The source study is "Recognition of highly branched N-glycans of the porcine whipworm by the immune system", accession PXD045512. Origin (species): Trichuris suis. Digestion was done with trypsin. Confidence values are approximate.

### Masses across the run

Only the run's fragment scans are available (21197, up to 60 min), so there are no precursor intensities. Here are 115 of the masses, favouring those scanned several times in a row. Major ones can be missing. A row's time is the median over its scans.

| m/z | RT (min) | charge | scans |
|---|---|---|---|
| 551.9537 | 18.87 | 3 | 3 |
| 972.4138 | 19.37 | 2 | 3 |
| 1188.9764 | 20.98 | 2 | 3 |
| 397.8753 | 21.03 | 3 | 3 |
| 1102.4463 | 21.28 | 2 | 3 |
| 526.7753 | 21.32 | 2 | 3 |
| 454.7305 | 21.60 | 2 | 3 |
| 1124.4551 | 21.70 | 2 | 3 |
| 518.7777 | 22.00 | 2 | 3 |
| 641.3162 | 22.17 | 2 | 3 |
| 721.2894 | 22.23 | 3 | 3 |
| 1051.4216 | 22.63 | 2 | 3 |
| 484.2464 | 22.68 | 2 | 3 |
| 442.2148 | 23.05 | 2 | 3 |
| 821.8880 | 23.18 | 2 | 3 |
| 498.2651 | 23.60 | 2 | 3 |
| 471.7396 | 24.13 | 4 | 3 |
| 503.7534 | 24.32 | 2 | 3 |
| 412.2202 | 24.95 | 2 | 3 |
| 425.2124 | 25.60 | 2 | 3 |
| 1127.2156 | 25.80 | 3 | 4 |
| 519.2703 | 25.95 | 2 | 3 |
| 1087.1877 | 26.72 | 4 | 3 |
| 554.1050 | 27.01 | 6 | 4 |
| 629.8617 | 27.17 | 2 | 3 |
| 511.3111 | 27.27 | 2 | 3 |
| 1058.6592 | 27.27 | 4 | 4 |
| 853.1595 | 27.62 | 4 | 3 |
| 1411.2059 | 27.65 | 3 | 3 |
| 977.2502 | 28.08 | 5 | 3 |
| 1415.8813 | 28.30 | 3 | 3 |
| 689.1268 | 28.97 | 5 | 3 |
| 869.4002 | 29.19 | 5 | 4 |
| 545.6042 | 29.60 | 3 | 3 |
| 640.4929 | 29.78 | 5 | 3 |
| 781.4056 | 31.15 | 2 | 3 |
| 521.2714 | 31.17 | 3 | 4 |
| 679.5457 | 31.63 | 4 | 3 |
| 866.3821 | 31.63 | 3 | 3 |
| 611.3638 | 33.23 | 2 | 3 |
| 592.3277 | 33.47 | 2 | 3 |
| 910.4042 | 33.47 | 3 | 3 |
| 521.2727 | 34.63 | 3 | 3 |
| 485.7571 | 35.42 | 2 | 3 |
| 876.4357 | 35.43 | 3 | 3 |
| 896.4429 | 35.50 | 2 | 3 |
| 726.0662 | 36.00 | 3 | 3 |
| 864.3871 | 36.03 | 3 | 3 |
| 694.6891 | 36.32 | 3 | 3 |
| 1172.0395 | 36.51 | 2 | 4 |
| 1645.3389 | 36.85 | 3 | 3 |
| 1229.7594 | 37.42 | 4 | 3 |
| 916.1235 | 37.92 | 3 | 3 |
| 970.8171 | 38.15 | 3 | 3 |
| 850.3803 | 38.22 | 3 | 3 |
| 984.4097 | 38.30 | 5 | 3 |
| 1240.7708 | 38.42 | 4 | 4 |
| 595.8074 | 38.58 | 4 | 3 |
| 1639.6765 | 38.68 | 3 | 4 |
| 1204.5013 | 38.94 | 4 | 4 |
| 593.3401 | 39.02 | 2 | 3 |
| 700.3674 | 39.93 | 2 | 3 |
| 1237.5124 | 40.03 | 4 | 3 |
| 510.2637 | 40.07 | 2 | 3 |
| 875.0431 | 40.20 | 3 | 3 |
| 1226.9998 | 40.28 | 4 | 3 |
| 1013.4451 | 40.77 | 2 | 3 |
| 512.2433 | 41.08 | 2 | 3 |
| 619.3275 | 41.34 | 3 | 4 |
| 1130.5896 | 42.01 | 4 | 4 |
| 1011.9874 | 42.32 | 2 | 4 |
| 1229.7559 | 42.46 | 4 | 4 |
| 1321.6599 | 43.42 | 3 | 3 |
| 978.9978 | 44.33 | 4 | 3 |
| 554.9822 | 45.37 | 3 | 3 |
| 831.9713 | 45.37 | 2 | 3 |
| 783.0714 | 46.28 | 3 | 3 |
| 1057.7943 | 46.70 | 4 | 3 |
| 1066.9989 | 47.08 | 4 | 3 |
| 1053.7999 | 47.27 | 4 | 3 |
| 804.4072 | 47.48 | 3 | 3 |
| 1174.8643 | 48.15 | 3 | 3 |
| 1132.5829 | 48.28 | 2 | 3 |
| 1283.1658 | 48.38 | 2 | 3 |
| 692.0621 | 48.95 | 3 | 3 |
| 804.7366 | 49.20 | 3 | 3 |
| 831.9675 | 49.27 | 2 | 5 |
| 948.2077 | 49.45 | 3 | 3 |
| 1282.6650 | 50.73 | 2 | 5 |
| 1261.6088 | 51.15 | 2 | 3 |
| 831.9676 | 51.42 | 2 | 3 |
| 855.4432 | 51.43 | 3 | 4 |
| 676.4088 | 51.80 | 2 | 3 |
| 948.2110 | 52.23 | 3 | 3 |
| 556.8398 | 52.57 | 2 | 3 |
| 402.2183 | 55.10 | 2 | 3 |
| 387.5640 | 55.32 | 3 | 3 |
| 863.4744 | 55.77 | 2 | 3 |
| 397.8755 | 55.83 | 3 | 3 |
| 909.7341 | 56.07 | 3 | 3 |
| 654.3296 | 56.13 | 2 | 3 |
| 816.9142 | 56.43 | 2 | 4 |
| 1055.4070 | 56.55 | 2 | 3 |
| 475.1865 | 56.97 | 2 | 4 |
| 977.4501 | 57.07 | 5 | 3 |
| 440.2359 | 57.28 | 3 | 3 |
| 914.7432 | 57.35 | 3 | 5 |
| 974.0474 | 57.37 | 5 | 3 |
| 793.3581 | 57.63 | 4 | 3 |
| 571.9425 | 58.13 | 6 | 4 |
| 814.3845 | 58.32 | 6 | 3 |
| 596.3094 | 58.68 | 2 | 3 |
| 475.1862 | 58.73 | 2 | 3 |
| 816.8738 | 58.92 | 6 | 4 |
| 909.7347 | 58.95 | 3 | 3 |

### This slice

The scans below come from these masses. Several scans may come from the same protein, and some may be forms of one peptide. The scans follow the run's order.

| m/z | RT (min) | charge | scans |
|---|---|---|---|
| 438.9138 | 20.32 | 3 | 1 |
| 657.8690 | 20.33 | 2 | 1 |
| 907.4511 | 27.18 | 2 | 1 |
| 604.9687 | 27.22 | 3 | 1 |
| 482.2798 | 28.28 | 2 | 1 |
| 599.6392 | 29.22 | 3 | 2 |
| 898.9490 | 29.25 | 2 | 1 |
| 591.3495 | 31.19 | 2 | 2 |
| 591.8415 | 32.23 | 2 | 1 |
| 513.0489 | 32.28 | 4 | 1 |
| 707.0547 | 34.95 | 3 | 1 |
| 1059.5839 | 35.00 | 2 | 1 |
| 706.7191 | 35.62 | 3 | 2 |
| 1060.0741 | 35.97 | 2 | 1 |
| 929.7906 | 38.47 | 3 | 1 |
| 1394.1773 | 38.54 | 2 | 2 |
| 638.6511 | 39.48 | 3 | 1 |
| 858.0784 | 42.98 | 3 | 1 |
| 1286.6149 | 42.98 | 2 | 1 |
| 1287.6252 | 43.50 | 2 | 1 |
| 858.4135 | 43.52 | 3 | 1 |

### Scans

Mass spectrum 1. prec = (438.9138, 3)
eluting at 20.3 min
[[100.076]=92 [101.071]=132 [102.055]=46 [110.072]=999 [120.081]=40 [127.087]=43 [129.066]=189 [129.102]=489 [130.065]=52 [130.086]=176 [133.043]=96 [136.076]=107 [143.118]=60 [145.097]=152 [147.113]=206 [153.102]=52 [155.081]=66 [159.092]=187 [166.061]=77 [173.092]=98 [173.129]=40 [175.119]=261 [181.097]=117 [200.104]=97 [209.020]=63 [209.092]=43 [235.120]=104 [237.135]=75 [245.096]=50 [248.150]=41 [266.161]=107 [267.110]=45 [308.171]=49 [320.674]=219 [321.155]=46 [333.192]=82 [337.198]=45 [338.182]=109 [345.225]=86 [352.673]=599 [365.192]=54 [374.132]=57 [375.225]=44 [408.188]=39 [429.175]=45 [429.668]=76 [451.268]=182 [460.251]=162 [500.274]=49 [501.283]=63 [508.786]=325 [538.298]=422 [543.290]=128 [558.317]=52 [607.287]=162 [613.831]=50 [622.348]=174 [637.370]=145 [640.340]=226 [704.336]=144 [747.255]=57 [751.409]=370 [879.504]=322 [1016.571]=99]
Ion assignments: y1 (175.119), y2 (338.182), y3 (451.268), y4 (538.298), y5 (637.370), y6 (751.409), y7 (879.504), y8 (1016.571), y8²⁺ (508.786), y9²⁺ (558.317), y11²⁺ (622.348), b2 (129.066), b3 (200.104), y2-NH3 (321.155), y8-NH3²⁺ (500.274), y11-NH3²⁺ (613.831), a2 (101.071), int. VH (237.135), int. HK (266.161), int. AVH (308.171), int. GAVH (365.192), imm. H (110.072), imm. Y (136.076)
Sequence: AGAVHKNVSLYR
Assignment confidence: 99%
Source protein: Enolase (M513_09564, A0A085LX43)
Likely also present: ATPM[Oxidation]DIGR (2+, m/z 438.72): b2 (173.092), y3 (345.225), y4 (460.251), y5 (607.287), y6 (704.336)

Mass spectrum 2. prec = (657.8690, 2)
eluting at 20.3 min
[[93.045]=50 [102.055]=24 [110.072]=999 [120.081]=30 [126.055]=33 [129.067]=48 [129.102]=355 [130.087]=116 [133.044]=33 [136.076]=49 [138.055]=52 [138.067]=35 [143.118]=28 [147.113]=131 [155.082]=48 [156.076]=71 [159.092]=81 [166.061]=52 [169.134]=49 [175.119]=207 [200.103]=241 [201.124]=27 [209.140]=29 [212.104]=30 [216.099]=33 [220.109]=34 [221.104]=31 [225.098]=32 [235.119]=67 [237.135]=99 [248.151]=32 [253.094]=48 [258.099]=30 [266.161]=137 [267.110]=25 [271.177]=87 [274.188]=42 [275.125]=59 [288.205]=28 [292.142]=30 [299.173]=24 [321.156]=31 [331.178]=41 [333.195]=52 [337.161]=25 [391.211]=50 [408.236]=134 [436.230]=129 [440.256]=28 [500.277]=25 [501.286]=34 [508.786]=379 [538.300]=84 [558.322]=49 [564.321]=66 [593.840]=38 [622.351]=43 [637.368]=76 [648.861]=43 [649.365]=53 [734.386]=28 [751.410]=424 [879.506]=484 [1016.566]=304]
Same neutral mass as scan 1, at another charge and at about the same time. Recurring here: scan 1's y4, y5, y6, y7, y8, y8²⁺, y9²⁺ and y11²⁺.
Ion assignments: y1 (175.119), y4 (538.300), y5 (637.368), y6 (751.410), y7 (879.506), y7²⁺ (440.256), y8 (1016.566), y8²⁺ (508.786), y9²⁺ (558.322), y10²⁺ (593.840), y11²⁺ (622.351), b2 (129.067), b3 (200.103), b4 (299.173), b5 (436.230), b6 (564.321), y2-NH3 (321.156), y6-NH3 (734.386), y8-NH3²⁺ (500.277), b7-NH3²⁺ (331.178), a4 (271.177), a5 (408.236), p-H2O²⁺ (648.861), int. SL (201.124), int. VH-CO (209.140), int. VH (237.135), int. HK (266.161), imm. H (110.072), imm. Y (136.076), p-H2O²⁺ M+1 (649.365)
Sequence: AGAVHKNVSLYR
Assignment confidence: 99%
Source protein: Enolase (M513_09564, A0A085LX43)

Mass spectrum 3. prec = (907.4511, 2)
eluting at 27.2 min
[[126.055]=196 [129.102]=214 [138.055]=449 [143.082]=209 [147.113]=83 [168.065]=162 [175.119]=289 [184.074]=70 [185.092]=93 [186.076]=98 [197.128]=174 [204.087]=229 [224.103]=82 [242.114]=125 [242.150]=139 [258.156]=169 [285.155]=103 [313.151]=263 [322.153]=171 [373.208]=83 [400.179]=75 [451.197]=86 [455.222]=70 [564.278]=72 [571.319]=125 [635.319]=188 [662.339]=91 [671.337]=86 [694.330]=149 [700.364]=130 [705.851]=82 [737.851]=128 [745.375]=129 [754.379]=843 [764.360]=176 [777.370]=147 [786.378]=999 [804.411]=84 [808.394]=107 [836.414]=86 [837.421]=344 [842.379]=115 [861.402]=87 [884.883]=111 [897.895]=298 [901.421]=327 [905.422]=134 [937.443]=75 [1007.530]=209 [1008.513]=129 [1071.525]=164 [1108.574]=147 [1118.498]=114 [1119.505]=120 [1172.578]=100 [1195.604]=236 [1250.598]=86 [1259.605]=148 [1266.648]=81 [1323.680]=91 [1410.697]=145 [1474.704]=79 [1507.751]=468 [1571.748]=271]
Ion assignments: y1 (175.119), y2 (322.153), y3 (451.197), y4 (564.278), y5 (635.319), y6 (764.360), y7 (901.421), y9 (1071.525), y10 (1172.578), y11 (1259.605), y13²⁺ (694.330), y14 (1474.704), y14²⁺ (737.851), y15 (1571.748), y15²⁺ (786.378), b2 (143.082), b3 (242.150), y2-CH4SO (258.156), y5-CH4SO (571.319), y6-CH4SO (700.364), y7-CH4SO (837.421), y9-CH4SO (1007.530), y10-CH4SO (1108.574), y11-CH4SO (1195.604), y12-CH4SO (1266.648), y13-CH4SO²⁺ (662.339), y14-CH4SO (1410.697), y14-CH4SO²⁺ (705.851), y15-CH4SO (1507.751), y15-CH4SO²⁺ (754.379), y15-H2O²⁺ (777.370), int. PSG-H2O (224.103), int. PSG (242.114), int. PSGA (313.151)
Sequence: AAVPSGASTGIHEALEM[Oxidation]R with an M+1 precursor
Assignment confidence: 99%
Source protein: Enolase (M513_09564, A0A085LX43)

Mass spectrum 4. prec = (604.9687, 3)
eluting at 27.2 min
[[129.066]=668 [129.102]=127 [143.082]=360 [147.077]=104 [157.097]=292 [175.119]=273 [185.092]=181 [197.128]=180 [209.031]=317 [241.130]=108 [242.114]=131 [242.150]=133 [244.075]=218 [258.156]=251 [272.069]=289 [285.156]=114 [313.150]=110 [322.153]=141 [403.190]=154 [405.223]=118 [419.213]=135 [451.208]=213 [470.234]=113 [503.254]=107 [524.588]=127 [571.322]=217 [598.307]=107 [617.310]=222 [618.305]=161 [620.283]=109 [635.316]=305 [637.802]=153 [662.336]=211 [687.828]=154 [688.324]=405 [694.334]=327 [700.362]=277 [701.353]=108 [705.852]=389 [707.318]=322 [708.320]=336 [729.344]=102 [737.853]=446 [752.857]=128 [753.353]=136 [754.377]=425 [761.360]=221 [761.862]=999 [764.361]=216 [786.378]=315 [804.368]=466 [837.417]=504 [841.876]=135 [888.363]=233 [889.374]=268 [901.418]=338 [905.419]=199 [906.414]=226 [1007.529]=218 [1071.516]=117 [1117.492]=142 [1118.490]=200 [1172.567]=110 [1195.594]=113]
Ion assignments: y1 (175.119), y2 (322.153), y5 (635.316), y6 (764.361), y7 (901.418), y7²⁺ (451.208), y9 (1071.516), y10 (1172.567), y13²⁺ (694.334), y14²⁺ (737.853), y15²⁺ (786.378), y15³⁺ (524.588), b2 (143.082), b3 (242.150), y2-CH4SO (258.156), y5-CH4SO (571.322), y5-H2O (617.310), y6-CH4SO (700.362), y7-CH4SO (837.417), y7-CH4SO²⁺ (419.213), y9-CH4SO (1007.529), y13-CH4SO²⁺ (662.336), y14-CH4SO²⁺ (705.852), y14-NH3²⁺ (729.344), y15-CH4SO²⁺ (754.377), int. PSG (242.114), int. PSGA (313.150)
Sequence: AAVPSGASTGIHEALEM[Oxidation]R
Assignment confidence: 99%
Source protein: Enolase (M513_09564, A0A085LX43)

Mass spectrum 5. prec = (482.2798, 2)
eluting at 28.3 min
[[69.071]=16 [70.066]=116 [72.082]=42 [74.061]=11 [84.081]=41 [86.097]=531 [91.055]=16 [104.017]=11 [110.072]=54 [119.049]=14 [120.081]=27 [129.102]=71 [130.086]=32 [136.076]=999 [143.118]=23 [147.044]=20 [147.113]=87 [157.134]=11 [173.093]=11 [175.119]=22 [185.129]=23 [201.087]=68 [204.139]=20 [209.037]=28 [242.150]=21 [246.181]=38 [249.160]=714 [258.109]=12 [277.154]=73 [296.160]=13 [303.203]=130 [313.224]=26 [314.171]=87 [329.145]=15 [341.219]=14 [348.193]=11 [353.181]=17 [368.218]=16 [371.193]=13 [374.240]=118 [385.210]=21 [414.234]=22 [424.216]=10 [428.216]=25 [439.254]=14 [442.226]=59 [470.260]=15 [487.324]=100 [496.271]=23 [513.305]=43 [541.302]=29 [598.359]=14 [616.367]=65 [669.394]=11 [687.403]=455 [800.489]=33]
Ion assignments: y1 (147.113), y2 (246.181), y3 (303.203), y4 (374.240), y5 (487.324), y6 (616.367), y7 (687.403), y8 (800.489), b2 (277.154), b3 (348.193), y1-H2O (129.102), y1-NH3 (130.086), y6-H2O (598.359), y7-H2O (669.394), a2 (249.160), int. IA-CO (157.134), int. AE-CO (173.093), int. IA (185.129), int. AE (201.087), int. LAG (242.150), int. IAE-H2O (296.160), int. IAE (314.171), int. LAGV (341.219), int. ELAG (371.193), int. AELA (385.210), imm. V (72.082), imm. K-NH3 (84.081), imm. L/I (86.097), imm. Y (136.076)
Sequence: YIAELAGVK
Assignment confidence: 99%
Source protein: Enolase (M513_09564, A0A085LX43)

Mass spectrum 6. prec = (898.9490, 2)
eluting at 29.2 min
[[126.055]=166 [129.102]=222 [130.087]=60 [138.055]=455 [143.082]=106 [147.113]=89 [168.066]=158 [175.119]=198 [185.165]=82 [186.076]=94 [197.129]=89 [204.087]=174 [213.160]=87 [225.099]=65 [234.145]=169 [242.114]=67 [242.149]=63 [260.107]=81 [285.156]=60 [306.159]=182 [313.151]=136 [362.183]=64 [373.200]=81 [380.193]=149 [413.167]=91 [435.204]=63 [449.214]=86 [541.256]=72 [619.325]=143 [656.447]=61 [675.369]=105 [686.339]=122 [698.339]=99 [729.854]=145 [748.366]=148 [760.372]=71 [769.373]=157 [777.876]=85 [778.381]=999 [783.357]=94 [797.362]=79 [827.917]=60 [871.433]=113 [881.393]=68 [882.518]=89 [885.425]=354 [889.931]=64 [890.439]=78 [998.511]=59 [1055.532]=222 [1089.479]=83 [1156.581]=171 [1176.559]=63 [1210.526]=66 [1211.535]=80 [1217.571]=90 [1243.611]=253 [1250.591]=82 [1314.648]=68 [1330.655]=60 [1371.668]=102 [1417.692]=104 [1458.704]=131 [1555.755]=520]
Compared with scan 4, this peptide measures about 16.00 Da lighter. Recurring here: scan 4's b2, b3 and y1. Shifted by that mass: scan 4's y2 to 306.159, y5 to 619.325, y6 to 748.366, y7 to 885.425, y9 to 1055.532.
Ion assignments: y1 (175.119), y2 (306.159), y3 (435.204), y5 (619.325), y6 (748.366), y7 (885.425), y8 (998.511), y9 (1055.532), y10 (1156.581), y11 (1243.611), y12 (1314.648), y13 (1371.668), y13²⁺ (686.339), y14 (1458.704), y14²⁺ (729.854), y15 (1555.755), y15²⁺ (778.381), y16²⁺ (827.917), b2 (143.082), b3 (242.149), y15-H2O²⁺ (769.373), p-NH3²⁺ (890.439), int. VP (197.129), int. PSG (242.114), int. PSGA (313.151), int. IHE-H2O (362.183), int. IHE (380.193)
Sequence: AAVPSGASTGIHEALEMR
Assignment confidence: 99%
Source protein: Enolase (M513_09564, A0A085LX43)

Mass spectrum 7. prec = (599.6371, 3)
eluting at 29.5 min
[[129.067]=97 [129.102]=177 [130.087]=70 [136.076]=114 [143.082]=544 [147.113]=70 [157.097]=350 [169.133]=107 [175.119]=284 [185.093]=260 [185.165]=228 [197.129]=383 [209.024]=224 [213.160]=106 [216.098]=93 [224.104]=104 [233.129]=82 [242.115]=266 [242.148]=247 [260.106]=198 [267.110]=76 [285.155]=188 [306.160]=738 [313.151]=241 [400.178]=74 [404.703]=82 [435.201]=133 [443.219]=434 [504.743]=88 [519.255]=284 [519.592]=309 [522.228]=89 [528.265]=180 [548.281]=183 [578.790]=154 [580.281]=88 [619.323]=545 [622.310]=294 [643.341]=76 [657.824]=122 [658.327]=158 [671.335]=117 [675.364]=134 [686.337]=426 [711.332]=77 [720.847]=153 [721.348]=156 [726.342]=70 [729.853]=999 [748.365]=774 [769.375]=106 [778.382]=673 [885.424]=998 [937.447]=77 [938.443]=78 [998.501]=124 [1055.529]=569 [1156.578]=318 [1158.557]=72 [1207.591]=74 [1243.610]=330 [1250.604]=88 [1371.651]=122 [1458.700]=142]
Same neutral mass as scan 6, at another charge and at about the same time. Recurring here: that scan's y9, y10, y11, y13, y13²⁺, y14, y14²⁺ and y15²⁺.
Ion assignments: y1 (175.119), y2 (306.160), y3 (435.201), y4 (548.281), y5 (619.323), y6 (748.365), y7 (885.424), y7²⁺ (443.219), y8 (998.501), y9 (1055.529), y9²⁺ (528.265), y10 (1156.578), y10²⁺ (578.790), y11 (1243.610), y11²⁺ (622.310), y12²⁺ (657.824), y13 (1371.651), y13²⁺ (686.337), y14 (1458.700), y14²⁺ (729.853), y15²⁺ (778.382), y15³⁺ (519.255), b2 (143.082), b3 (242.148), y14-H2O²⁺ (720.847), y14-NH3²⁺ (721.348), y15-H2O²⁺ (769.375), int. GA (129.067), int. PS-CO (157.097), int. VP-CO (169.133), int. PS (185.093), int. VP (197.129), int. SGA (216.098), int. PSG-H2O (224.104), int. PSG (242.115), int. HE (267.110), int. PSGA (313.151), y15³⁺ M+1 (519.592), y12²⁺ M+1 (658.327)
Sequence: AAVPSGASTGIHEALEMR
Assignment confidence: 99%
Source protein: Enolase (M513_09564, A0A085LX43)

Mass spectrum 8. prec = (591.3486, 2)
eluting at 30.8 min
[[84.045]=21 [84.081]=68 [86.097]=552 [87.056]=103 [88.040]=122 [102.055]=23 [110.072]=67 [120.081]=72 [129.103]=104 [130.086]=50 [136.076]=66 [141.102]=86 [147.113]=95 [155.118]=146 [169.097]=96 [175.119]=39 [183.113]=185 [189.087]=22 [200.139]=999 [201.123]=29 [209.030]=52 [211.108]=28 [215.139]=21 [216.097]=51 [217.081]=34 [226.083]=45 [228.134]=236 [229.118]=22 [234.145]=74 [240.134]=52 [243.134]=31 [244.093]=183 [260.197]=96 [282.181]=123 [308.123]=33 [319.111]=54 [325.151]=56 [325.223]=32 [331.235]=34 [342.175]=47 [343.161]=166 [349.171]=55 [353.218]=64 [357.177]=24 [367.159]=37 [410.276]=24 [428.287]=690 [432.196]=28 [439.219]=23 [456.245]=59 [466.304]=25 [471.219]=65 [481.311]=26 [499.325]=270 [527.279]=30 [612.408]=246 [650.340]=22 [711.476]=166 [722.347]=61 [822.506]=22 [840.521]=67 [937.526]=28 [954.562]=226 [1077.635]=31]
Ion assignments: y1 (147.113), y2 (260.197), y3 (331.235), y4 (428.287), y5 (499.325), y6 (612.408), y7 (711.476), y8 (840.521), y9 (954.562), b2 (228.134), b3 (342.175), b4 (471.219), y1-H2O (129.103), y1-NH3 (130.086), y4-H2O (410.276), y8-H2O (822.506), b2-NH3 (211.108), b3-NH3 (325.151), a1 (87.056), a2 (200.139), int. AP-CO (141.102), int. AP (169.097), int. EV-CO (201.123), int. NE-CO (216.097), int. NE-H2O (226.083), int. EV (229.118), int. APA (240.134), int. NE (244.093), int. IAP (282.181), int. NEV (343.161), int. IAPA (353.218), int. INE (357.177), int. INEV (456.245), imm. E-H2O (84.045), imm. K-NH3 (84.081), imm. L/I (86.097), imm. E (102.055)
Sequence: NINEVIAPALK
Assignment confidence: 99%
Source protein: Enolase (M513_09564, A0A085LX43)

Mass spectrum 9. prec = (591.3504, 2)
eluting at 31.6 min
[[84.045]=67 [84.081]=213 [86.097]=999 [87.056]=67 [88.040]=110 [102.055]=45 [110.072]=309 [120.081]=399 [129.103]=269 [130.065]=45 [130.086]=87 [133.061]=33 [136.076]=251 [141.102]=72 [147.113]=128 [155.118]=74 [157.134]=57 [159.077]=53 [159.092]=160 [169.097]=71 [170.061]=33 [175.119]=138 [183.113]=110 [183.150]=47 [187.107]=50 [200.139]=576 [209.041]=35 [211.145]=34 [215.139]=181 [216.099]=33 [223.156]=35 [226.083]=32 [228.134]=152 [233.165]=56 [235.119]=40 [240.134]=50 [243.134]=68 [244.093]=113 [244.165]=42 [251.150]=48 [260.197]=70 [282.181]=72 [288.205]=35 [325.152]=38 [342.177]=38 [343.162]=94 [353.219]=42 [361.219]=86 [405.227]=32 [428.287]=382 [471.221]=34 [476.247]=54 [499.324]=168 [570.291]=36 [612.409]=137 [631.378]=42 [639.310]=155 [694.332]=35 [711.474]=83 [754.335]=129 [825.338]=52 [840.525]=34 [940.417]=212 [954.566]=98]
Same precursor as scan 8. Shared peaks include scan 8's y1, y2, y4, y5, y6, y7, y8 and y9.
Ion assignments: y1 (147.113), y2 (260.197), y4 (428.287), y5 (499.324), y6 (612.409), y7 (711.474), y8 (840.525), y9 (954.566), b2 (228.134), b3 (342.177), b4 (471.221), b5 (570.291), y1-H2O (129.103), y1-NH3 (130.086), b3-NH3 (325.152), a1 (87.056), a2 (200.139), int. AP-CO (141.102), int. AP (169.097), int. NE-CO (216.099), int. NE-H2O (226.083), int. APA (240.134), int. NE (244.093), int. IAP (282.181), int. NEV (343.162), int. IAPA (353.219), imm. E-H2O (84.045), imm. K-NH3 (84.081), imm. L/I (86.097), imm. E (102.055)
Sequence: NINEVIAPALK
Assignment confidence: 99%
Source protein: Enolase (M513_09564, A0A085LX43)

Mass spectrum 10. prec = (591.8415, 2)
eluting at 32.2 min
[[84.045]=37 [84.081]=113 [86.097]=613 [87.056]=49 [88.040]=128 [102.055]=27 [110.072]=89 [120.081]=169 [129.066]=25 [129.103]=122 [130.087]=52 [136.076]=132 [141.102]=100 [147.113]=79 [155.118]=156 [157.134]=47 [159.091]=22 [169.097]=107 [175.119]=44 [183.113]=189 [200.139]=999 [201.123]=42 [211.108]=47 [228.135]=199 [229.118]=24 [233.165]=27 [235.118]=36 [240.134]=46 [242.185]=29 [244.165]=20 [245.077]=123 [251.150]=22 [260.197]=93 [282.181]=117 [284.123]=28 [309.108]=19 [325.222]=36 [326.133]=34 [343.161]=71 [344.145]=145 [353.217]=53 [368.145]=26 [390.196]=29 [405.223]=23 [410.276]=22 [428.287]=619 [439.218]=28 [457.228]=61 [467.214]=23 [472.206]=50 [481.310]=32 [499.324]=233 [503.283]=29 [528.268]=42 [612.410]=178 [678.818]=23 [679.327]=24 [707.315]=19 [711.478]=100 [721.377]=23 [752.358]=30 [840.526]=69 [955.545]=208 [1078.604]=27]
Compared with scan 9, this peptide measures about 0.98 Da heavier. The peaks in common include scan 9's b2, y1, y2, y4, y5, y6, y7 and y8. Moved by the same mass: that scan's b3 to 343.161, b4 to 472.206, y9 to 955.545.
Ion assignments: y1 (147.113), y2 (260.197), y4 (428.287), y5 (499.324), y6 (612.410), y7 (711.478), y8 (840.526), y9 (955.545), b2 (228.135), b3 (343.161), b4 (472.206), y1-H2O (129.103), y1-NH3 (130.087), y2-H2O (242.185), y4-H2O (410.276), b2-NH3 (211.108), b3-NH3 (326.133), a1 (87.056), a2 (200.139), int. AP-CO (141.102), int. AP (169.097), int. IN[Deamidated]-CO (201.123), int. IN[Deamidated] (229.118), int. APA (240.134), int. N[Deamidated]E (245.077), int. IAP (282.181), int. N[Deamidated]EV (344.145), int. IAPA (353.217), int. IN[Deamidated]EV (457.228), imm. E-H2O (84.045), imm. K-NH3 (84.081), imm. L/I (86.097), imm. E (102.055)
Sequence: NIN[Deamidated]EVIAPALK
Assignment confidence: 99%
Source protein: Enolase (M513_09564, A0A085LX43)

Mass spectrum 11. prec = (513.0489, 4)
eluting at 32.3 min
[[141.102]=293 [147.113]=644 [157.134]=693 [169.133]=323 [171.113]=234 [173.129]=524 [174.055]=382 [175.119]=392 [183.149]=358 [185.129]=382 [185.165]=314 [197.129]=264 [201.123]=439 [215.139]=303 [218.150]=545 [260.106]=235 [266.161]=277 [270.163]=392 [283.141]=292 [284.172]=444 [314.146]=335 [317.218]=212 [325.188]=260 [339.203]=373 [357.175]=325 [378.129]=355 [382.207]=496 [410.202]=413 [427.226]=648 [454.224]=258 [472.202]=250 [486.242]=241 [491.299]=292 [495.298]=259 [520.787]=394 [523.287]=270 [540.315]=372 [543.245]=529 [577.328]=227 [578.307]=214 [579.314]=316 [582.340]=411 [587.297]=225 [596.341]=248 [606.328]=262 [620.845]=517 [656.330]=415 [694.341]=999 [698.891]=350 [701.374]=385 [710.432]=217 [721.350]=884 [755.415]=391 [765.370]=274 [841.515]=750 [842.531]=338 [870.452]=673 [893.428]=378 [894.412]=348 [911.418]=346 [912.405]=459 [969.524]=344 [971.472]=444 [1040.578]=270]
Ion assignments: y1 (147.113), y2 (284.172), y6 (582.340), y8 (870.452), y9 (969.524), y10 (1040.578), y10²⁺ (520.787), y11²⁺ (577.328), y12²⁺ (620.845), y14²⁺ (698.891), b2 (171.113), b5 (427.226), b6 (540.315), b8 (710.432), y2-H2O (266.161), b5-NH3 (410.202), b6-NH3 (523.287), int. GANA (314.146)
Sequence: LGANAILGVSLAVC[Carbamidomethyl]KAGAVHK
Assignment confidence: 99%
Source protein: Enolase (M513_09564, A0A085LX43)

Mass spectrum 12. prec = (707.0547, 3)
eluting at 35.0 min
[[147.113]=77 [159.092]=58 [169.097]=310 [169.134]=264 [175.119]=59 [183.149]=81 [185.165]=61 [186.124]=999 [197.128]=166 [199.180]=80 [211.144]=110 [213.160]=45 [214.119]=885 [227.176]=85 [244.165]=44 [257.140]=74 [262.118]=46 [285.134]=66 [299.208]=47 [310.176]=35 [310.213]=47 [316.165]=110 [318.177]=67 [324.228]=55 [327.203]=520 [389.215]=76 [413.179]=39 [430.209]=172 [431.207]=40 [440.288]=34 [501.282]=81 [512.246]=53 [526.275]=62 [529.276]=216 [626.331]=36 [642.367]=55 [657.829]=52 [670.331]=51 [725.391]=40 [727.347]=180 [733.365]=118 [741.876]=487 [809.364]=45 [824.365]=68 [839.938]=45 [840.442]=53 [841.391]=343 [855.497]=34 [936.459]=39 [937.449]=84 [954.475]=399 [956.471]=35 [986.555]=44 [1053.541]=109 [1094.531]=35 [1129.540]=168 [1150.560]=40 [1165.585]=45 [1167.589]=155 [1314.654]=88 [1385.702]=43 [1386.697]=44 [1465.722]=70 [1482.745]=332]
Ion assignments: y1 (147.113), y3 (318.177), y4 (389.215), y5 (526.275), y7 (670.331), y8 (727.347), y9 (841.391), y10 (954.475), y11 (1053.541), y12 (1167.589), y13 (1314.654), y13²⁺ (657.829), y14 (1385.702), y15 (1482.745), y15²⁺ (741.876), y17²⁺ (839.938), b2 (214.119), b3 (327.203), b4 (440.288), y9-NH3 (824.365), y10-H2O (936.459), y10-NH3 (937.449), y12-NH3 (1150.560), y15-NH3 (1465.722), y15-NH3²⁺ (733.365), b3-NH3 (310.176), a2 (186.124), a3 (299.208), int. PA (169.097), int. PV-CO (169.134), int. LP-CO (183.149), int. VI-CO (185.165), int. PV (197.128), int. IL-CO (199.180), int. LP (211.144), int. VI (213.160), int. IL (227.176), int. FN (262.118), int. LPV (310.213), int. PAF (316.165), int. ILP (324.228), int. PAFN (430.209), int. PAFNV (529.276), int. PVPAFN (626.331), y17²⁺ M+1 (840.442), y14 M+1 (1386.697)
Sequence: NVILPVPAFNVINGGSHAGNK with an M+1 precursor
Assignment confidence: 99%
Source protein: Enolase (M513_09564, A0A085LX43)

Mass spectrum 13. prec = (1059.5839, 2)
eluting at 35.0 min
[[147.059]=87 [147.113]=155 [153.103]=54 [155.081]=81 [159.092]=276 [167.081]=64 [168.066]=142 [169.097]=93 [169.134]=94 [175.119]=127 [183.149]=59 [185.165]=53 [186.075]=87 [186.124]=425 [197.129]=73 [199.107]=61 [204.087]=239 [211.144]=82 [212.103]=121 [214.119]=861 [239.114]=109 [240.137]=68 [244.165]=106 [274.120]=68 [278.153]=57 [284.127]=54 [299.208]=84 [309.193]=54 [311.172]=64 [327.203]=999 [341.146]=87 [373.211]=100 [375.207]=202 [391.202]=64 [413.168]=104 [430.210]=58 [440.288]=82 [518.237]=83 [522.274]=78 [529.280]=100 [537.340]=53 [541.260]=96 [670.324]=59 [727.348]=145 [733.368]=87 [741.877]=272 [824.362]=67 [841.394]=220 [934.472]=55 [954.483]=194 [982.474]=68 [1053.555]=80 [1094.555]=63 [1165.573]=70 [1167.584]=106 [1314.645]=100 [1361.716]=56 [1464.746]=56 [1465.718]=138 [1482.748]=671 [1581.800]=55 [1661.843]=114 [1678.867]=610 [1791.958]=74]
Ion assignments: y1 (147.113), y7 (670.324), y8 (727.348), y9 (841.394), y10 (954.483), y12 (1167.584), y13 (1314.645), y15 (1482.748), y15²⁺ (741.877), y16 (1581.800), y17 (1678.867), y18 (1791.958), b2 (214.119), b3 (327.203), b4 (440.288), b5 (537.340), y9-NH3 (824.362), y15-H2O (1464.746), y15-NH3 (1465.718), y15-NH3²⁺ (733.368), y17-NH3 (1661.843), b3-H2O (309.193), a2 (186.124), a3 (299.208), int. PA (169.097), int. PV-CO (169.134), int. LP-CO (183.149), int. PV (197.129), int. LP (211.144), int. PAFN (430.210), int. PAFNV (529.280)
Sequence: NVILPVPAFNVINGGSHAGNK
Assignment confidence: 90%
Source protein: Enolase (M513_09564, A0A085LX43)

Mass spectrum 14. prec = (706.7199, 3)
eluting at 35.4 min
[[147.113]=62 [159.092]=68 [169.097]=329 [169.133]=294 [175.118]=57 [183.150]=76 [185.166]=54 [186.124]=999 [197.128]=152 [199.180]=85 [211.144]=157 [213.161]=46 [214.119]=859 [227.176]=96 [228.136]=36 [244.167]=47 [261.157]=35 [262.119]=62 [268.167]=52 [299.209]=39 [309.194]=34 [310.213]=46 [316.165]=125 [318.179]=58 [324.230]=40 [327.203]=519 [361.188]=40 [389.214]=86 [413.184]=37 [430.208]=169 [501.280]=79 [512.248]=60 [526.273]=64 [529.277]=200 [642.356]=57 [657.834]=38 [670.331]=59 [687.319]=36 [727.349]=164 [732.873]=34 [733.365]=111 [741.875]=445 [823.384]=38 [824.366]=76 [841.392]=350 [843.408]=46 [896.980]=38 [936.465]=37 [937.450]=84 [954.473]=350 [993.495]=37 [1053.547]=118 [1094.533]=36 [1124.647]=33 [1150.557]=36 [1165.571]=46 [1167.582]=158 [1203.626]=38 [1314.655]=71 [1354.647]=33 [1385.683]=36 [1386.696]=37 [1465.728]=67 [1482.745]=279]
The same neutral mass as scan 13, in a different charge state and at about the same time. Shared peaks include scan 13's y7, y8, y9, y10, y12, y13, y15 and y15²⁺.
Ion assignments: y1 (147.113), y2 (261.157), y3 (318.179), y4 (389.214), y5 (526.273), y7 (670.331), y8 (727.349), y9 (841.392), y10 (954.473), y11 (1053.547), y12 (1167.582), y13 (1314.655), y13²⁺ (657.834), y14 (1385.683), y15 (1482.745), y15²⁺ (741.875), b2 (214.119), b3 (327.203), y9-H2O (823.384), y9-NH3 (824.366), y10-H2O (936.465), y10-NH3 (937.450), y12-NH3 (1150.557), y15-NH3 (1465.728), y15-H2O²⁺ (732.873), y15-NH3²⁺ (733.365), b3-H2O (309.194), a2 (186.124), a3 (299.209), int. PA (169.097), int. PV-CO (169.133), int. LP-CO (183.150), int. VI-CO (185.166), int. PV (197.128), int. IL-CO (199.180), int. LP (211.144), int. VI (213.161), int. IL (227.176), int. IN (228.136), int. FN (262.119), int. VPA (268.167), int. LPV (310.213), int. PAF (316.165), int. ILP (324.230), int. FNV (361.188), int. PAFN (430.208), int. PAFNV (529.277), y14 M+1 (1386.696)
Sequence: NVILPVPAFNVINGGSHAGNK
Assignment confidence: 99%
Source protein: Enolase (M513_09564, A0A085LX43)

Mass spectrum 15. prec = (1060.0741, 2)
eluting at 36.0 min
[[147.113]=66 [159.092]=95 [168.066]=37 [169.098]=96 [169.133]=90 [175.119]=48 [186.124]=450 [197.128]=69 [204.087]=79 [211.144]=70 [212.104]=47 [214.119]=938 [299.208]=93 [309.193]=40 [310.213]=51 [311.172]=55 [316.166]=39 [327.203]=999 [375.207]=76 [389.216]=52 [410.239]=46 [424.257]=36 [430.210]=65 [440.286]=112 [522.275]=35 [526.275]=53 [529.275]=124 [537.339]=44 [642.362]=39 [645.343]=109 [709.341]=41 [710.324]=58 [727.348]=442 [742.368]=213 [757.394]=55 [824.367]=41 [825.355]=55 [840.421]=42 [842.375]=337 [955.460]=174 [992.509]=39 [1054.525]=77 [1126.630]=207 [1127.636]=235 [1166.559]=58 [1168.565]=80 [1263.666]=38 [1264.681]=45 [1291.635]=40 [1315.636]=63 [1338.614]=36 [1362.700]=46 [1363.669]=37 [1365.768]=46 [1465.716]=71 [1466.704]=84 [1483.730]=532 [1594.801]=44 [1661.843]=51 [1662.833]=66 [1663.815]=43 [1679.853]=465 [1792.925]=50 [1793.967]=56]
Relative to scan 13, this peptide measures about 0.98 Da heavier. Recurring here: that scan's b2, b3, b4, b5, y1 and y8. Moved by the same mass: scan 13's y9 to 842.375, y10 to 955.460, y12 to 1168.565, y13 to 1315.636, y15 to 1483.730.
Ion assignments: y1 (147.113), y4 (389.216), y5 (526.275), y8 (727.348), y9 (842.375), y10 (955.460), y11 (1054.525), y12 (1168.565), y13 (1315.636), y15 (1483.730), y15²⁺ (742.368), y17 (1679.853), y17²⁺ (840.421), y18 (1792.925), b2 (214.119), b3 (327.203), b4 (440.286), b5 (537.339), y8-H2O (709.341), y8-NH3 (710.324), y9-H2O (824.367), y9-NH3 (825.355), y15-H2O (1465.716), y15-NH3 (1466.704), y17-H2O (1661.843), y17-NH3 (1662.833), b3-H2O (309.193), a2 (186.124), a3 (299.208), int. PA (169.098), int. PV-CO (169.133), int. PV (197.128), int. LP (211.144), int. LPV (310.213), int. PAF (316.166), int. PAFN (430.210), int. PAFNV (529.275), int. PAFNVI (642.362)
Sequence: NVILPVPAFNVIN[Deamidated]GGSHAGNK
Assignment confidence: 99%
Source protein: Enolase (M513_09564, A0A085LX43)

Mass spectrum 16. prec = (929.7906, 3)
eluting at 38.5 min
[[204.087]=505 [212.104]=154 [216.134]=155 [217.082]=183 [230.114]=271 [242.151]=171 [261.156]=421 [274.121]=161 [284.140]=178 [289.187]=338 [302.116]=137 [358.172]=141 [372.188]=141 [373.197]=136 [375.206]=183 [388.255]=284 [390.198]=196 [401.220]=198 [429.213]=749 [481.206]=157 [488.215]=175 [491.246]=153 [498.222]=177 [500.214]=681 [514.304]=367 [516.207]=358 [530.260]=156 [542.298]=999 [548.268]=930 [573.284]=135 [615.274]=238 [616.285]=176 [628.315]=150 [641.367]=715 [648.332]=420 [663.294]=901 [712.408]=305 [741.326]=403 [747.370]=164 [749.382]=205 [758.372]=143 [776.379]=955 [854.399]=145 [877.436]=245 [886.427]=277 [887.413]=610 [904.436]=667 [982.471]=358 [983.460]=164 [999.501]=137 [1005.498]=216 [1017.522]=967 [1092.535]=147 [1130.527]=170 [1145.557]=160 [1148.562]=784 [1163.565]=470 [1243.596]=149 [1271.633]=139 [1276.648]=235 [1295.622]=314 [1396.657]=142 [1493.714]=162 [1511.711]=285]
Ion assignments: y2 (261.156), y3 (390.198), y4 (491.246), y5 (548.268), y6 (663.294), y7 (776.379), y8 (904.436), y9 (1017.522), y10 (1148.562), y11 (1295.622), y13 (1511.711), b2 (216.134), b6 (648.332), b7 (749.382), b8 (877.436), b9 (1005.498), b10 (1092.535), b11 (1163.565), b12 (1276.648), y3-H2O (372.188), y5-H2O (530.260), y7-H2O (758.372), y8-H2O (886.427), y8-NH3 (887.413), y9-H2O (999.501), b11-H2O (1145.557), b11-H2O²⁺ (573.284), int. TQ-H2O (212.104), int. DT (217.082), int. TQ (230.114), int. LQ (242.151), int. TQQ (358.172)
Sequence: SKGFEVTQQSAIDTFMLQLDGTENK
Assignment confidence: 99%
Source protein: Enolase (M513_09564, A0A085LX43)

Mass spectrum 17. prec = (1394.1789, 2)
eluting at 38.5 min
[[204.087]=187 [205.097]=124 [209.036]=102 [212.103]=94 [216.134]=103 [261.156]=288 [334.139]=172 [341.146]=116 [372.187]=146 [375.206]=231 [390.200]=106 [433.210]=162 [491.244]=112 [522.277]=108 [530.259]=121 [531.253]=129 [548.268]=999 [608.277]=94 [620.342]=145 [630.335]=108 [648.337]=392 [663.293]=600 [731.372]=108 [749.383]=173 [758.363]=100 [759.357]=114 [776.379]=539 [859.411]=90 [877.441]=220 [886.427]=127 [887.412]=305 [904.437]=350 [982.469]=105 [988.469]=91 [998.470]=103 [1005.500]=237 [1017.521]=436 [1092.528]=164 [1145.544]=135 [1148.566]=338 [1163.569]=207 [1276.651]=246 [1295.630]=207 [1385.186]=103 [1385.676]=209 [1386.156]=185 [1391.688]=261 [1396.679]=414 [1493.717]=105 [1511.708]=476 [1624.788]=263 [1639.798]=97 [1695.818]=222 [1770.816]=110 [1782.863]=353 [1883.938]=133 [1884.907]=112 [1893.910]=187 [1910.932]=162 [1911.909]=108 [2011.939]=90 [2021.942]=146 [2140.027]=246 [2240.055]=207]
Same neutral mass as scan 16, at another charge and at about the same time. Recurring here: scan 16's y5, y6, y7, y8, y9, y10, y11 and y13.
Ion assignments: y2 (261.156), y3 (390.200), y4 (491.244), y5 (548.268), y6 (663.293), y7 (776.379), y8 (904.437), y9 (1017.521), y10 (1148.566), y11 (1295.630), y12 (1396.679), y13 (1511.708), y14 (1624.788), y15 (1695.818), y16 (1782.863), y17 (1910.932), y19 (2140.027), b2 (216.134), b6 (648.337), b7 (749.383), b8 (877.441), b9 (1005.500), b10 (1092.528), b11 (1163.569), b12 (1276.651), b13 (1391.688), b15 (1639.798), b16 (1770.816), b17 (1883.938), y3-H2O (372.187), y5-H2O (530.259), y7-H2O (758.363), y7-NH3 (759.357), y8-H2O (886.427), y8-NH3 (887.412), y17-NH3 (1893.910), y18-NH3 (2021.942), b5-H2O (531.253), b7-H2O (731.372), b9-NH3 (988.469), b11-H2O (1145.544), a6 (620.342), p-H2O²⁺ (1385.186), p-NH3²⁺ (1385.676), int. GF (205.097), int. GFE (334.139), int. GFEV (433.210)
Sequence: SKGFEVTQQSAIDTFMLQLDGTENK
Assignment confidence: 99%
Source protein: Enolase (M513_09564, A0A085LX43)

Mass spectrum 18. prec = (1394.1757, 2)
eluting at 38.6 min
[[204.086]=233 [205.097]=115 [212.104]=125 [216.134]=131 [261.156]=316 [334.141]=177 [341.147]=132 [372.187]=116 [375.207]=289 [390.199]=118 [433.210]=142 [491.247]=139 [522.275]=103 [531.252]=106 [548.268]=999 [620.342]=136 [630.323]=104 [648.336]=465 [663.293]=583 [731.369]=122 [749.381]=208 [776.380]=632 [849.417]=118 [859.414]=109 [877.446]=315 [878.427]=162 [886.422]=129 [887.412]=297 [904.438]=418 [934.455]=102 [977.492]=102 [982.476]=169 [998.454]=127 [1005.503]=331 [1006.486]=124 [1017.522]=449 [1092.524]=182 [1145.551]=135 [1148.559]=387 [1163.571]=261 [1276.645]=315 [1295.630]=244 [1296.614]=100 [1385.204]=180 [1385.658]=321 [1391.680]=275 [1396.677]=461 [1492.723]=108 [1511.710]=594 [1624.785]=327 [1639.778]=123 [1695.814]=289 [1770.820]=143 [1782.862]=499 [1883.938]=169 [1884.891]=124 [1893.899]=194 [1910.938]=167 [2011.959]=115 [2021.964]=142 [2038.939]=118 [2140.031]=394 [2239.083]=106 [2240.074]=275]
Same precursor as scan 17 and at about the same time. Recurring here: scan 17's y11, y12, y13, y14, y15, y16, y17 and y19.
Ion assignments: y2 (261.156), y3 (390.199), y4 (491.247), y5 (548.268), y6 (663.293), y7 (776.380), y8 (904.438), y9 (1017.522), y10 (1148.559), y11 (1295.630), y12 (1396.677), y13 (1511.710), y14 (1624.785), y15 (1695.814), y16 (1782.862), y17 (1910.938), y18 (2038.939), y19 (2140.031), y20 (2239.083), b2 (216.134), b6 (648.336), b7 (749.381), b8 (877.446), b9 (1005.503), b10 (1092.524), b11 (1163.571), b12 (1276.645), b13 (1391.680), b14 (1492.723), b15 (1639.778), b16 (1770.820), b17 (1883.938), b18 (2011.959), b18²⁺ (1006.486), b20 (2240.074), y3-H2O (372.187), y8-H2O (886.422), y8-NH3 (887.412), y17-NH3 (1893.899), y18-NH3 (2021.964), b5-H2O (531.252), b6-H2O (630.323), b7-H2O (731.369), b8-H2O (859.414), b11-H2O (1145.551), a6 (620.342), p-NH3²⁺ (1385.658), int. GF (205.097), int. GFE (334.141), int. GFEV (433.210)
Sequence: SKGFEVTQQSAIDTFMLQLDGTENK
Assignment confidence: 99%
Source protein: Enolase (M513_09564, A0A085LX43)

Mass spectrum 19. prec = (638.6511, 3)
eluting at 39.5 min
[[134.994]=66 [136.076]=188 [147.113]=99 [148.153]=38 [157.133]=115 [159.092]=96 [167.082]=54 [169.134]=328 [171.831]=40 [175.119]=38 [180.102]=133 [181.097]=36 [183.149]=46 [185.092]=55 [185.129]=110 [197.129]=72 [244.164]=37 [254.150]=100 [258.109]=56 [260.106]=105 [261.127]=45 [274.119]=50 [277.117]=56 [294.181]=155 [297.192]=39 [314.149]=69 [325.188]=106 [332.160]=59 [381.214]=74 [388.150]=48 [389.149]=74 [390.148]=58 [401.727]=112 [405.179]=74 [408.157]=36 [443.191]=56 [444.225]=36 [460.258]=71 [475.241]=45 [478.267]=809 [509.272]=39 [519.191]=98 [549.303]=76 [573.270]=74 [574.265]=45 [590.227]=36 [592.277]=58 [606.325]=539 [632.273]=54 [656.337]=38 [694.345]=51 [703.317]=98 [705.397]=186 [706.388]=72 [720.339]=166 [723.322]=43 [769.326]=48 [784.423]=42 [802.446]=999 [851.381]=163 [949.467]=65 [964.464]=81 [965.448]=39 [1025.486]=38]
Ion assignments: y1 (147.113), y2 (294.181), y3 (381.214), y4 (478.267), y5 (549.303), y6 (606.325), y7 (705.397), y8 (802.446), y8²⁺ (401.727), y9²⁺ (475.241), b2 (185.129), b4 (444.225), b5 (573.270), b6 (720.339), b7 (851.381), b8 (964.464), y4-H2O (460.258), b6-NH3 (703.317), a2 (157.133), int. PS-H2O (167.082), int. PV-CO (169.134), int. PS (185.092), int. PV (197.129), int. PVG (254.150), int. QE (258.109), int. MQ (260.106), int. LM[Oxidation] (261.127), int. EF (277.117), int. PSF-H2O (314.149), int. PVGA (325.188), int. PSF (332.160), int. MQE (389.149), int. EFM-H2O (390.148), int. QEF (405.179), int. EFM (408.157), int. PVGAPS (509.272)
Sequence: LAMQEFMLM[Oxidation]PVGAPSFK with an M+1 precursor
Assignment confidence: 99%
Source protein: Enolase (M513_09564, A0A085LX43)

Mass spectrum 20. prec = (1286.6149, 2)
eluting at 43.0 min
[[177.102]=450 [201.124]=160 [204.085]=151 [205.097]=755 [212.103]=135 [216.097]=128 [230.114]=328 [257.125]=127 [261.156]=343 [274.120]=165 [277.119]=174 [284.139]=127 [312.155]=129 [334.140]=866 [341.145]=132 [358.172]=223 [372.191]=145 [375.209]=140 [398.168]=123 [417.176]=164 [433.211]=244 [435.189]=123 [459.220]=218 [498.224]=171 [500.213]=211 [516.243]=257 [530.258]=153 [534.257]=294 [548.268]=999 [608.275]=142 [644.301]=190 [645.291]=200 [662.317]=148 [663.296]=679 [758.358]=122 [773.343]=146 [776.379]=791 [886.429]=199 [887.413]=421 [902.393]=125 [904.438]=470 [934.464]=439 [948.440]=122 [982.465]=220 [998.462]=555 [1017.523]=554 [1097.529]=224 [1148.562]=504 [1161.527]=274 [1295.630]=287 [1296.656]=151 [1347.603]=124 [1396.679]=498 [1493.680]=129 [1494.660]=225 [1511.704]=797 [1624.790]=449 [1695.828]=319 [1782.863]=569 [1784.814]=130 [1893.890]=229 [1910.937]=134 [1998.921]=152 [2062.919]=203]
Relative to scan 18, the neutral mass is about 215.12 Da lighter. Recurring here: that scan's y9, y10, y11, y12, y13, y14, y15 and y16. Shifted by that mass: that scan's b6 to 433.211 (b4 here), b7 to 534.257 (b5 here), b8 to 662.317 (b6 here), b11 to 948.440 (b9 here).
Ion assignments: y2 (261.156), y5 (548.268), y6 (663.296), y7 (776.379), y8 (904.438), y9 (1017.523), y10 (1148.562), y11 (1295.630), y12 (1396.679), y13 (1511.704), y14 (1624.790), y15 (1695.828), y16 (1782.863), b2 (205.097), b3 (334.140), b4 (433.211), b5 (534.257), b6 (662.317), b9 (948.440), y3-H2O (372.191), y5-H2O (530.258), y8-H2O (886.429), y8-NH3 (887.413), y17-NH3 (1893.890), b5-H2O (516.243), b6-H2O (644.301), b6-NH3 (645.291), b7-NH3 (773.343), a2 (177.102), int. VT (201.124), int. TQ-H2O (212.103), int. QS (216.097), int. TQ (230.114), int. QQ (257.125), int. FE (277.119), int. TQQ (358.172)
Sequence: GFEVTQQSAIDTFMLQLDGTENK
Assignment confidence: 99%
Source protein: Enolase (M513_09564, A0A085LX43)

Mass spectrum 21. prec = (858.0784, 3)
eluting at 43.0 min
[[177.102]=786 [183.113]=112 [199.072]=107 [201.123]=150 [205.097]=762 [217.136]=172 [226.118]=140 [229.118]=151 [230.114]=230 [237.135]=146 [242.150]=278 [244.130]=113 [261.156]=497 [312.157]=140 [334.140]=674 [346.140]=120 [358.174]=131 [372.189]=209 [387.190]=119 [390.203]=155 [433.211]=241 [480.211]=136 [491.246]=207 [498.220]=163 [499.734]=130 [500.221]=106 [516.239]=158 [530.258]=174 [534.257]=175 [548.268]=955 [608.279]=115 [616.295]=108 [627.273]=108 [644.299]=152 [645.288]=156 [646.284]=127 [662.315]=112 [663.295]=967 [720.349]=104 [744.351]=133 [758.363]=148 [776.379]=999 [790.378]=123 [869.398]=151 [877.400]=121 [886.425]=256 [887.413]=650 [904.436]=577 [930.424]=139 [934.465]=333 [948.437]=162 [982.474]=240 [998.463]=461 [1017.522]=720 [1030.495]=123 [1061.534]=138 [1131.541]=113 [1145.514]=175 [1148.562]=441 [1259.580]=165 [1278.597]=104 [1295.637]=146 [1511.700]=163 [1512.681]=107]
The same neutral mass as scan 20, at another charge and at about the same time. The peaks in common include scan 20's y5, y6, y7, y8, y9, y10, y11 and y13.
Ion assignments: y2 (261.156), y3 (390.203), y4 (491.246), y5 (548.268), y6 (663.295), y7 (776.379), y8 (904.436), y9 (1017.522), y10 (1148.562), y11 (1295.637), y13 (1511.700), b2 (205.097), b3 (334.140), b4 (433.211), b5 (534.257), b6 (662.315), b7 (790.378), b8 (877.400), b9 (948.437), b10 (1061.534), y2-NH3 (244.130), y3-H2O (372.189), y5-H2O (530.258), y7-H2O (758.363), y8-H2O (886.425), y8-NH3 (887.413), y10-NH3 (1131.541), y11-NH3 (1278.597), b6-H2O (644.299), b6-NH3 (645.288), b9-H2O (930.424), b12-H2O (1259.580), a2 (177.102), int. VT-H2O (183.113), int. VT (201.123), int. EV (229.118), int. TQ (230.114), int. LQ (242.150), int. TQQ (358.174), int. SAID (387.190)
Sequence: GFEVTQQSAIDTFMLQLDGTENK
Assignment confidence: 99%
Source protein: Enolase (M513_09564, A0A085LX43)

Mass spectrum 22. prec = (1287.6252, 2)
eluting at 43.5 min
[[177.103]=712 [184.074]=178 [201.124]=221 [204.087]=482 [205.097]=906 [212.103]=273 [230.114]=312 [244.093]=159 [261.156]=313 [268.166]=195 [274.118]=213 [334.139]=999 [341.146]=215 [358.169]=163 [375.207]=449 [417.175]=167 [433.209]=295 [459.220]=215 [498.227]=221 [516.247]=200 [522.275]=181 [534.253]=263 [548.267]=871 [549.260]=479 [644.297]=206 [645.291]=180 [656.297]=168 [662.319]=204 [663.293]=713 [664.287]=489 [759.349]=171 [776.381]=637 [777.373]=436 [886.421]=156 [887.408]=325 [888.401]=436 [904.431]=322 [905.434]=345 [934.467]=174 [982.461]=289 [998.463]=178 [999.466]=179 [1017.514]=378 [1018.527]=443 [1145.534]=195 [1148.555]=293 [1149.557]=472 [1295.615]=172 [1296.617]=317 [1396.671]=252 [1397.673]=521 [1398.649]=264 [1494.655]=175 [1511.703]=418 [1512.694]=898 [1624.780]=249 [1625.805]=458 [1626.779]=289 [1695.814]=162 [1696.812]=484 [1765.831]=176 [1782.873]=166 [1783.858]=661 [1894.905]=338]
Ion assignments: y2 (261.156), y5 (548.267), y6 (663.293), y7 (776.381), y8 (904.431), y9 (1017.514), y10 (1148.555), y11 (1295.615), y12 (1396.671), y13 (1511.703), y14 (1624.780), y15 (1695.814), y16 (1782.873), b2 (205.097), b3 (334.139), b4 (433.209), b5 (534.253), b6 (662.319), y7-NH3 (759.349), y8-H2O (886.421), y8-NH3 (887.408), y13-NH3 (1494.655), y16-NH3 (1765.831), b5-H2O (516.247), b6-H2O (644.297), b6-NH3 (645.291), a2 (177.103), int. VT (201.124), int. TQ-H2O (212.103), int. TQ (230.114), int. EN (244.093), int. TQQ (358.169), y8 M+1 (905.434), y10 M+1 (1149.557), y11 M+1 (1296.617), y12 M+1 (1397.673), y13 M+1 (1512.694), y15 M+1 (1696.812)
Sequence: GFEVTQQSAIDTFMLQLDGTENK with an M+2 precursor
Assignment confidence: 98%
Source protein: Enolase (M513_09564, A0A085LX43)

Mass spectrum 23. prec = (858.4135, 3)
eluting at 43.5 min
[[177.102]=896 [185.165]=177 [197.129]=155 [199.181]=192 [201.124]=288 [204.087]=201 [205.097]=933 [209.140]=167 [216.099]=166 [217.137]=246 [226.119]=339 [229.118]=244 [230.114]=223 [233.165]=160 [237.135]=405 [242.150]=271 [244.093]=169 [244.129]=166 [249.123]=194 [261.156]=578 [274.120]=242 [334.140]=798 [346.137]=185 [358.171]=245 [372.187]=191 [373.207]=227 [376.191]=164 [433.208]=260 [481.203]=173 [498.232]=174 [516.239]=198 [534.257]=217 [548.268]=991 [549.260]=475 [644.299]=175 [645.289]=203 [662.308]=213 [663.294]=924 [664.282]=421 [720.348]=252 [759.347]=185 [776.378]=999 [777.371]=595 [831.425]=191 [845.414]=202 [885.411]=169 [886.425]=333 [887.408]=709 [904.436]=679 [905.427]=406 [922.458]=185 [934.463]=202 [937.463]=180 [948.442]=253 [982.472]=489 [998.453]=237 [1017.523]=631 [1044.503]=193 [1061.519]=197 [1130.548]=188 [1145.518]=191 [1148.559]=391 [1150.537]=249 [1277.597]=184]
Ion assignments: y2 (261.156), y5 (548.268), y6 (663.294), y7 (776.378), y8 (904.436), y9 (1017.523), y10 (1148.559), b2 (205.097), b3 (334.140), b4 (433.208), b5 (534.257), b6 (662.308), b9 (948.442), b10 (1061.519), b12 (1277.597), y2-NH3 (244.129), y3-H2O (372.187), y7-NH3 (759.347), y8-H2O (886.425), y8-NH3 (887.408), y10-H2O (1130.548), b5-H2O (516.239), b6-H2O (644.299), b6-NH3 (645.289), b10-NH3 (1044.503), a2 (177.102), int. VT (201.124), int. QS (216.099), int. EV (229.118), int. TQ (230.114), int. LQ (242.150), int. EN (244.093), int. TF (249.123), int. TQQ (358.171)
Sequence: GFEVTQQSAIDTFMLQLDGTENK with an M+1 precursor
Assignment confidence: 99%
Source protein: Enolase (M513_09564, A0A085LX43)

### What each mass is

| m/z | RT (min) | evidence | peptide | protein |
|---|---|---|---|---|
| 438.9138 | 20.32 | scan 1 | AGAVHKNVSLYR | Enolase (A0A085LX43) |
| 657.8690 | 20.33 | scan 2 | AGAVHKNVSLYR | Enolase (A0A085LX43) |
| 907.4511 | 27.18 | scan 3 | AAVPSGASTGIHEALEM[Oxidation]R with an M+1 precursor | Enolase (A0A085LX43) |
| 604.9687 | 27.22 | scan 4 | AAVPSGASTGIHEALEM[Oxidation]R | Enolase (A0A085LX43) |
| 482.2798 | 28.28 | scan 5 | YIAELAGVK | Enolase (A0A085LX43) |
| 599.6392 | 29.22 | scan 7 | AAVPSGASTGIHEALEMR | Enolase (A0A085LX43) |
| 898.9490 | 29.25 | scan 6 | AAVPSGASTGIHEALEMR | Enolase (A0A085LX43) |
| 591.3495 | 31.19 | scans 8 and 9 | NINEVIAPALK | Enolase (A0A085LX43) |
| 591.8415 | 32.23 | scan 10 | NIN[Deamidated]EVIAPALK | Enolase (A0A085LX43) |
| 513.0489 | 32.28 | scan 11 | LGANAILGVSLAVC[Carbamidomethyl]KAGAVHK | Enolase (A0A085LX43) |
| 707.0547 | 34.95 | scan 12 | NVILPVPAFNVINGGSHAGNK with an M+1 precursor | Enolase (A0A085LX43) |
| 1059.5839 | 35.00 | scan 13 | NVILPVPAFNVINGGSHAGNK | Enolase (A0A085LX43) |
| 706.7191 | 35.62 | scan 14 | NVILPVPAFNVINGGSHAGNK | Enolase (A0A085LX43) |
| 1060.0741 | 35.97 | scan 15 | NVILPVPAFNVIN[Deamidated]GGSHAGNK | Enolase (A0A085LX43) |
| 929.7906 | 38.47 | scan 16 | SKGFEVTQQSAIDTFMLQLDGTENK | Enolase (A0A085LX43) |
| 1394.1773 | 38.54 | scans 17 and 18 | SKGFEVTQQSAIDTFMLQLDGTENK | Enolase (A0A085LX43) |
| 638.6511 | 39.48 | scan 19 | LAMQEFMLM[Oxidation]PVGAPSFK with an M+1 precursor | Enolase (A0A085LX43) |
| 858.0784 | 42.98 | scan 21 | GFEVTQQSAIDTFMLQLDGTENK | Enolase (A0A085LX43) |
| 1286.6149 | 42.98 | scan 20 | GFEVTQQSAIDTFMLQLDGTENK | Enolase (A0A085LX43) |
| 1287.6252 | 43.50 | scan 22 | GFEVTQQSAIDTFMLQLDGTENK with an M+2 precursor | Enolase (A0A085LX43) |
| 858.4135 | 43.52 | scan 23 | GFEVTQQSAIDTFMLQLDGTENK with an M+1 precursor | Enolase (A0A085LX43) |

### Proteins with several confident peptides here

- Scans 1, 2, 3, 4, 5, 6, 7, 8, 9, 10, 11, 12, 13, 14, 15, 16, 17, 18, 19, 20, 21, 22 and 23: 9 peptides of Enolase (M513_09564, A0A085LX43). These scans cover residues 99-116, 134-169 and 172-245 of its 506 residues.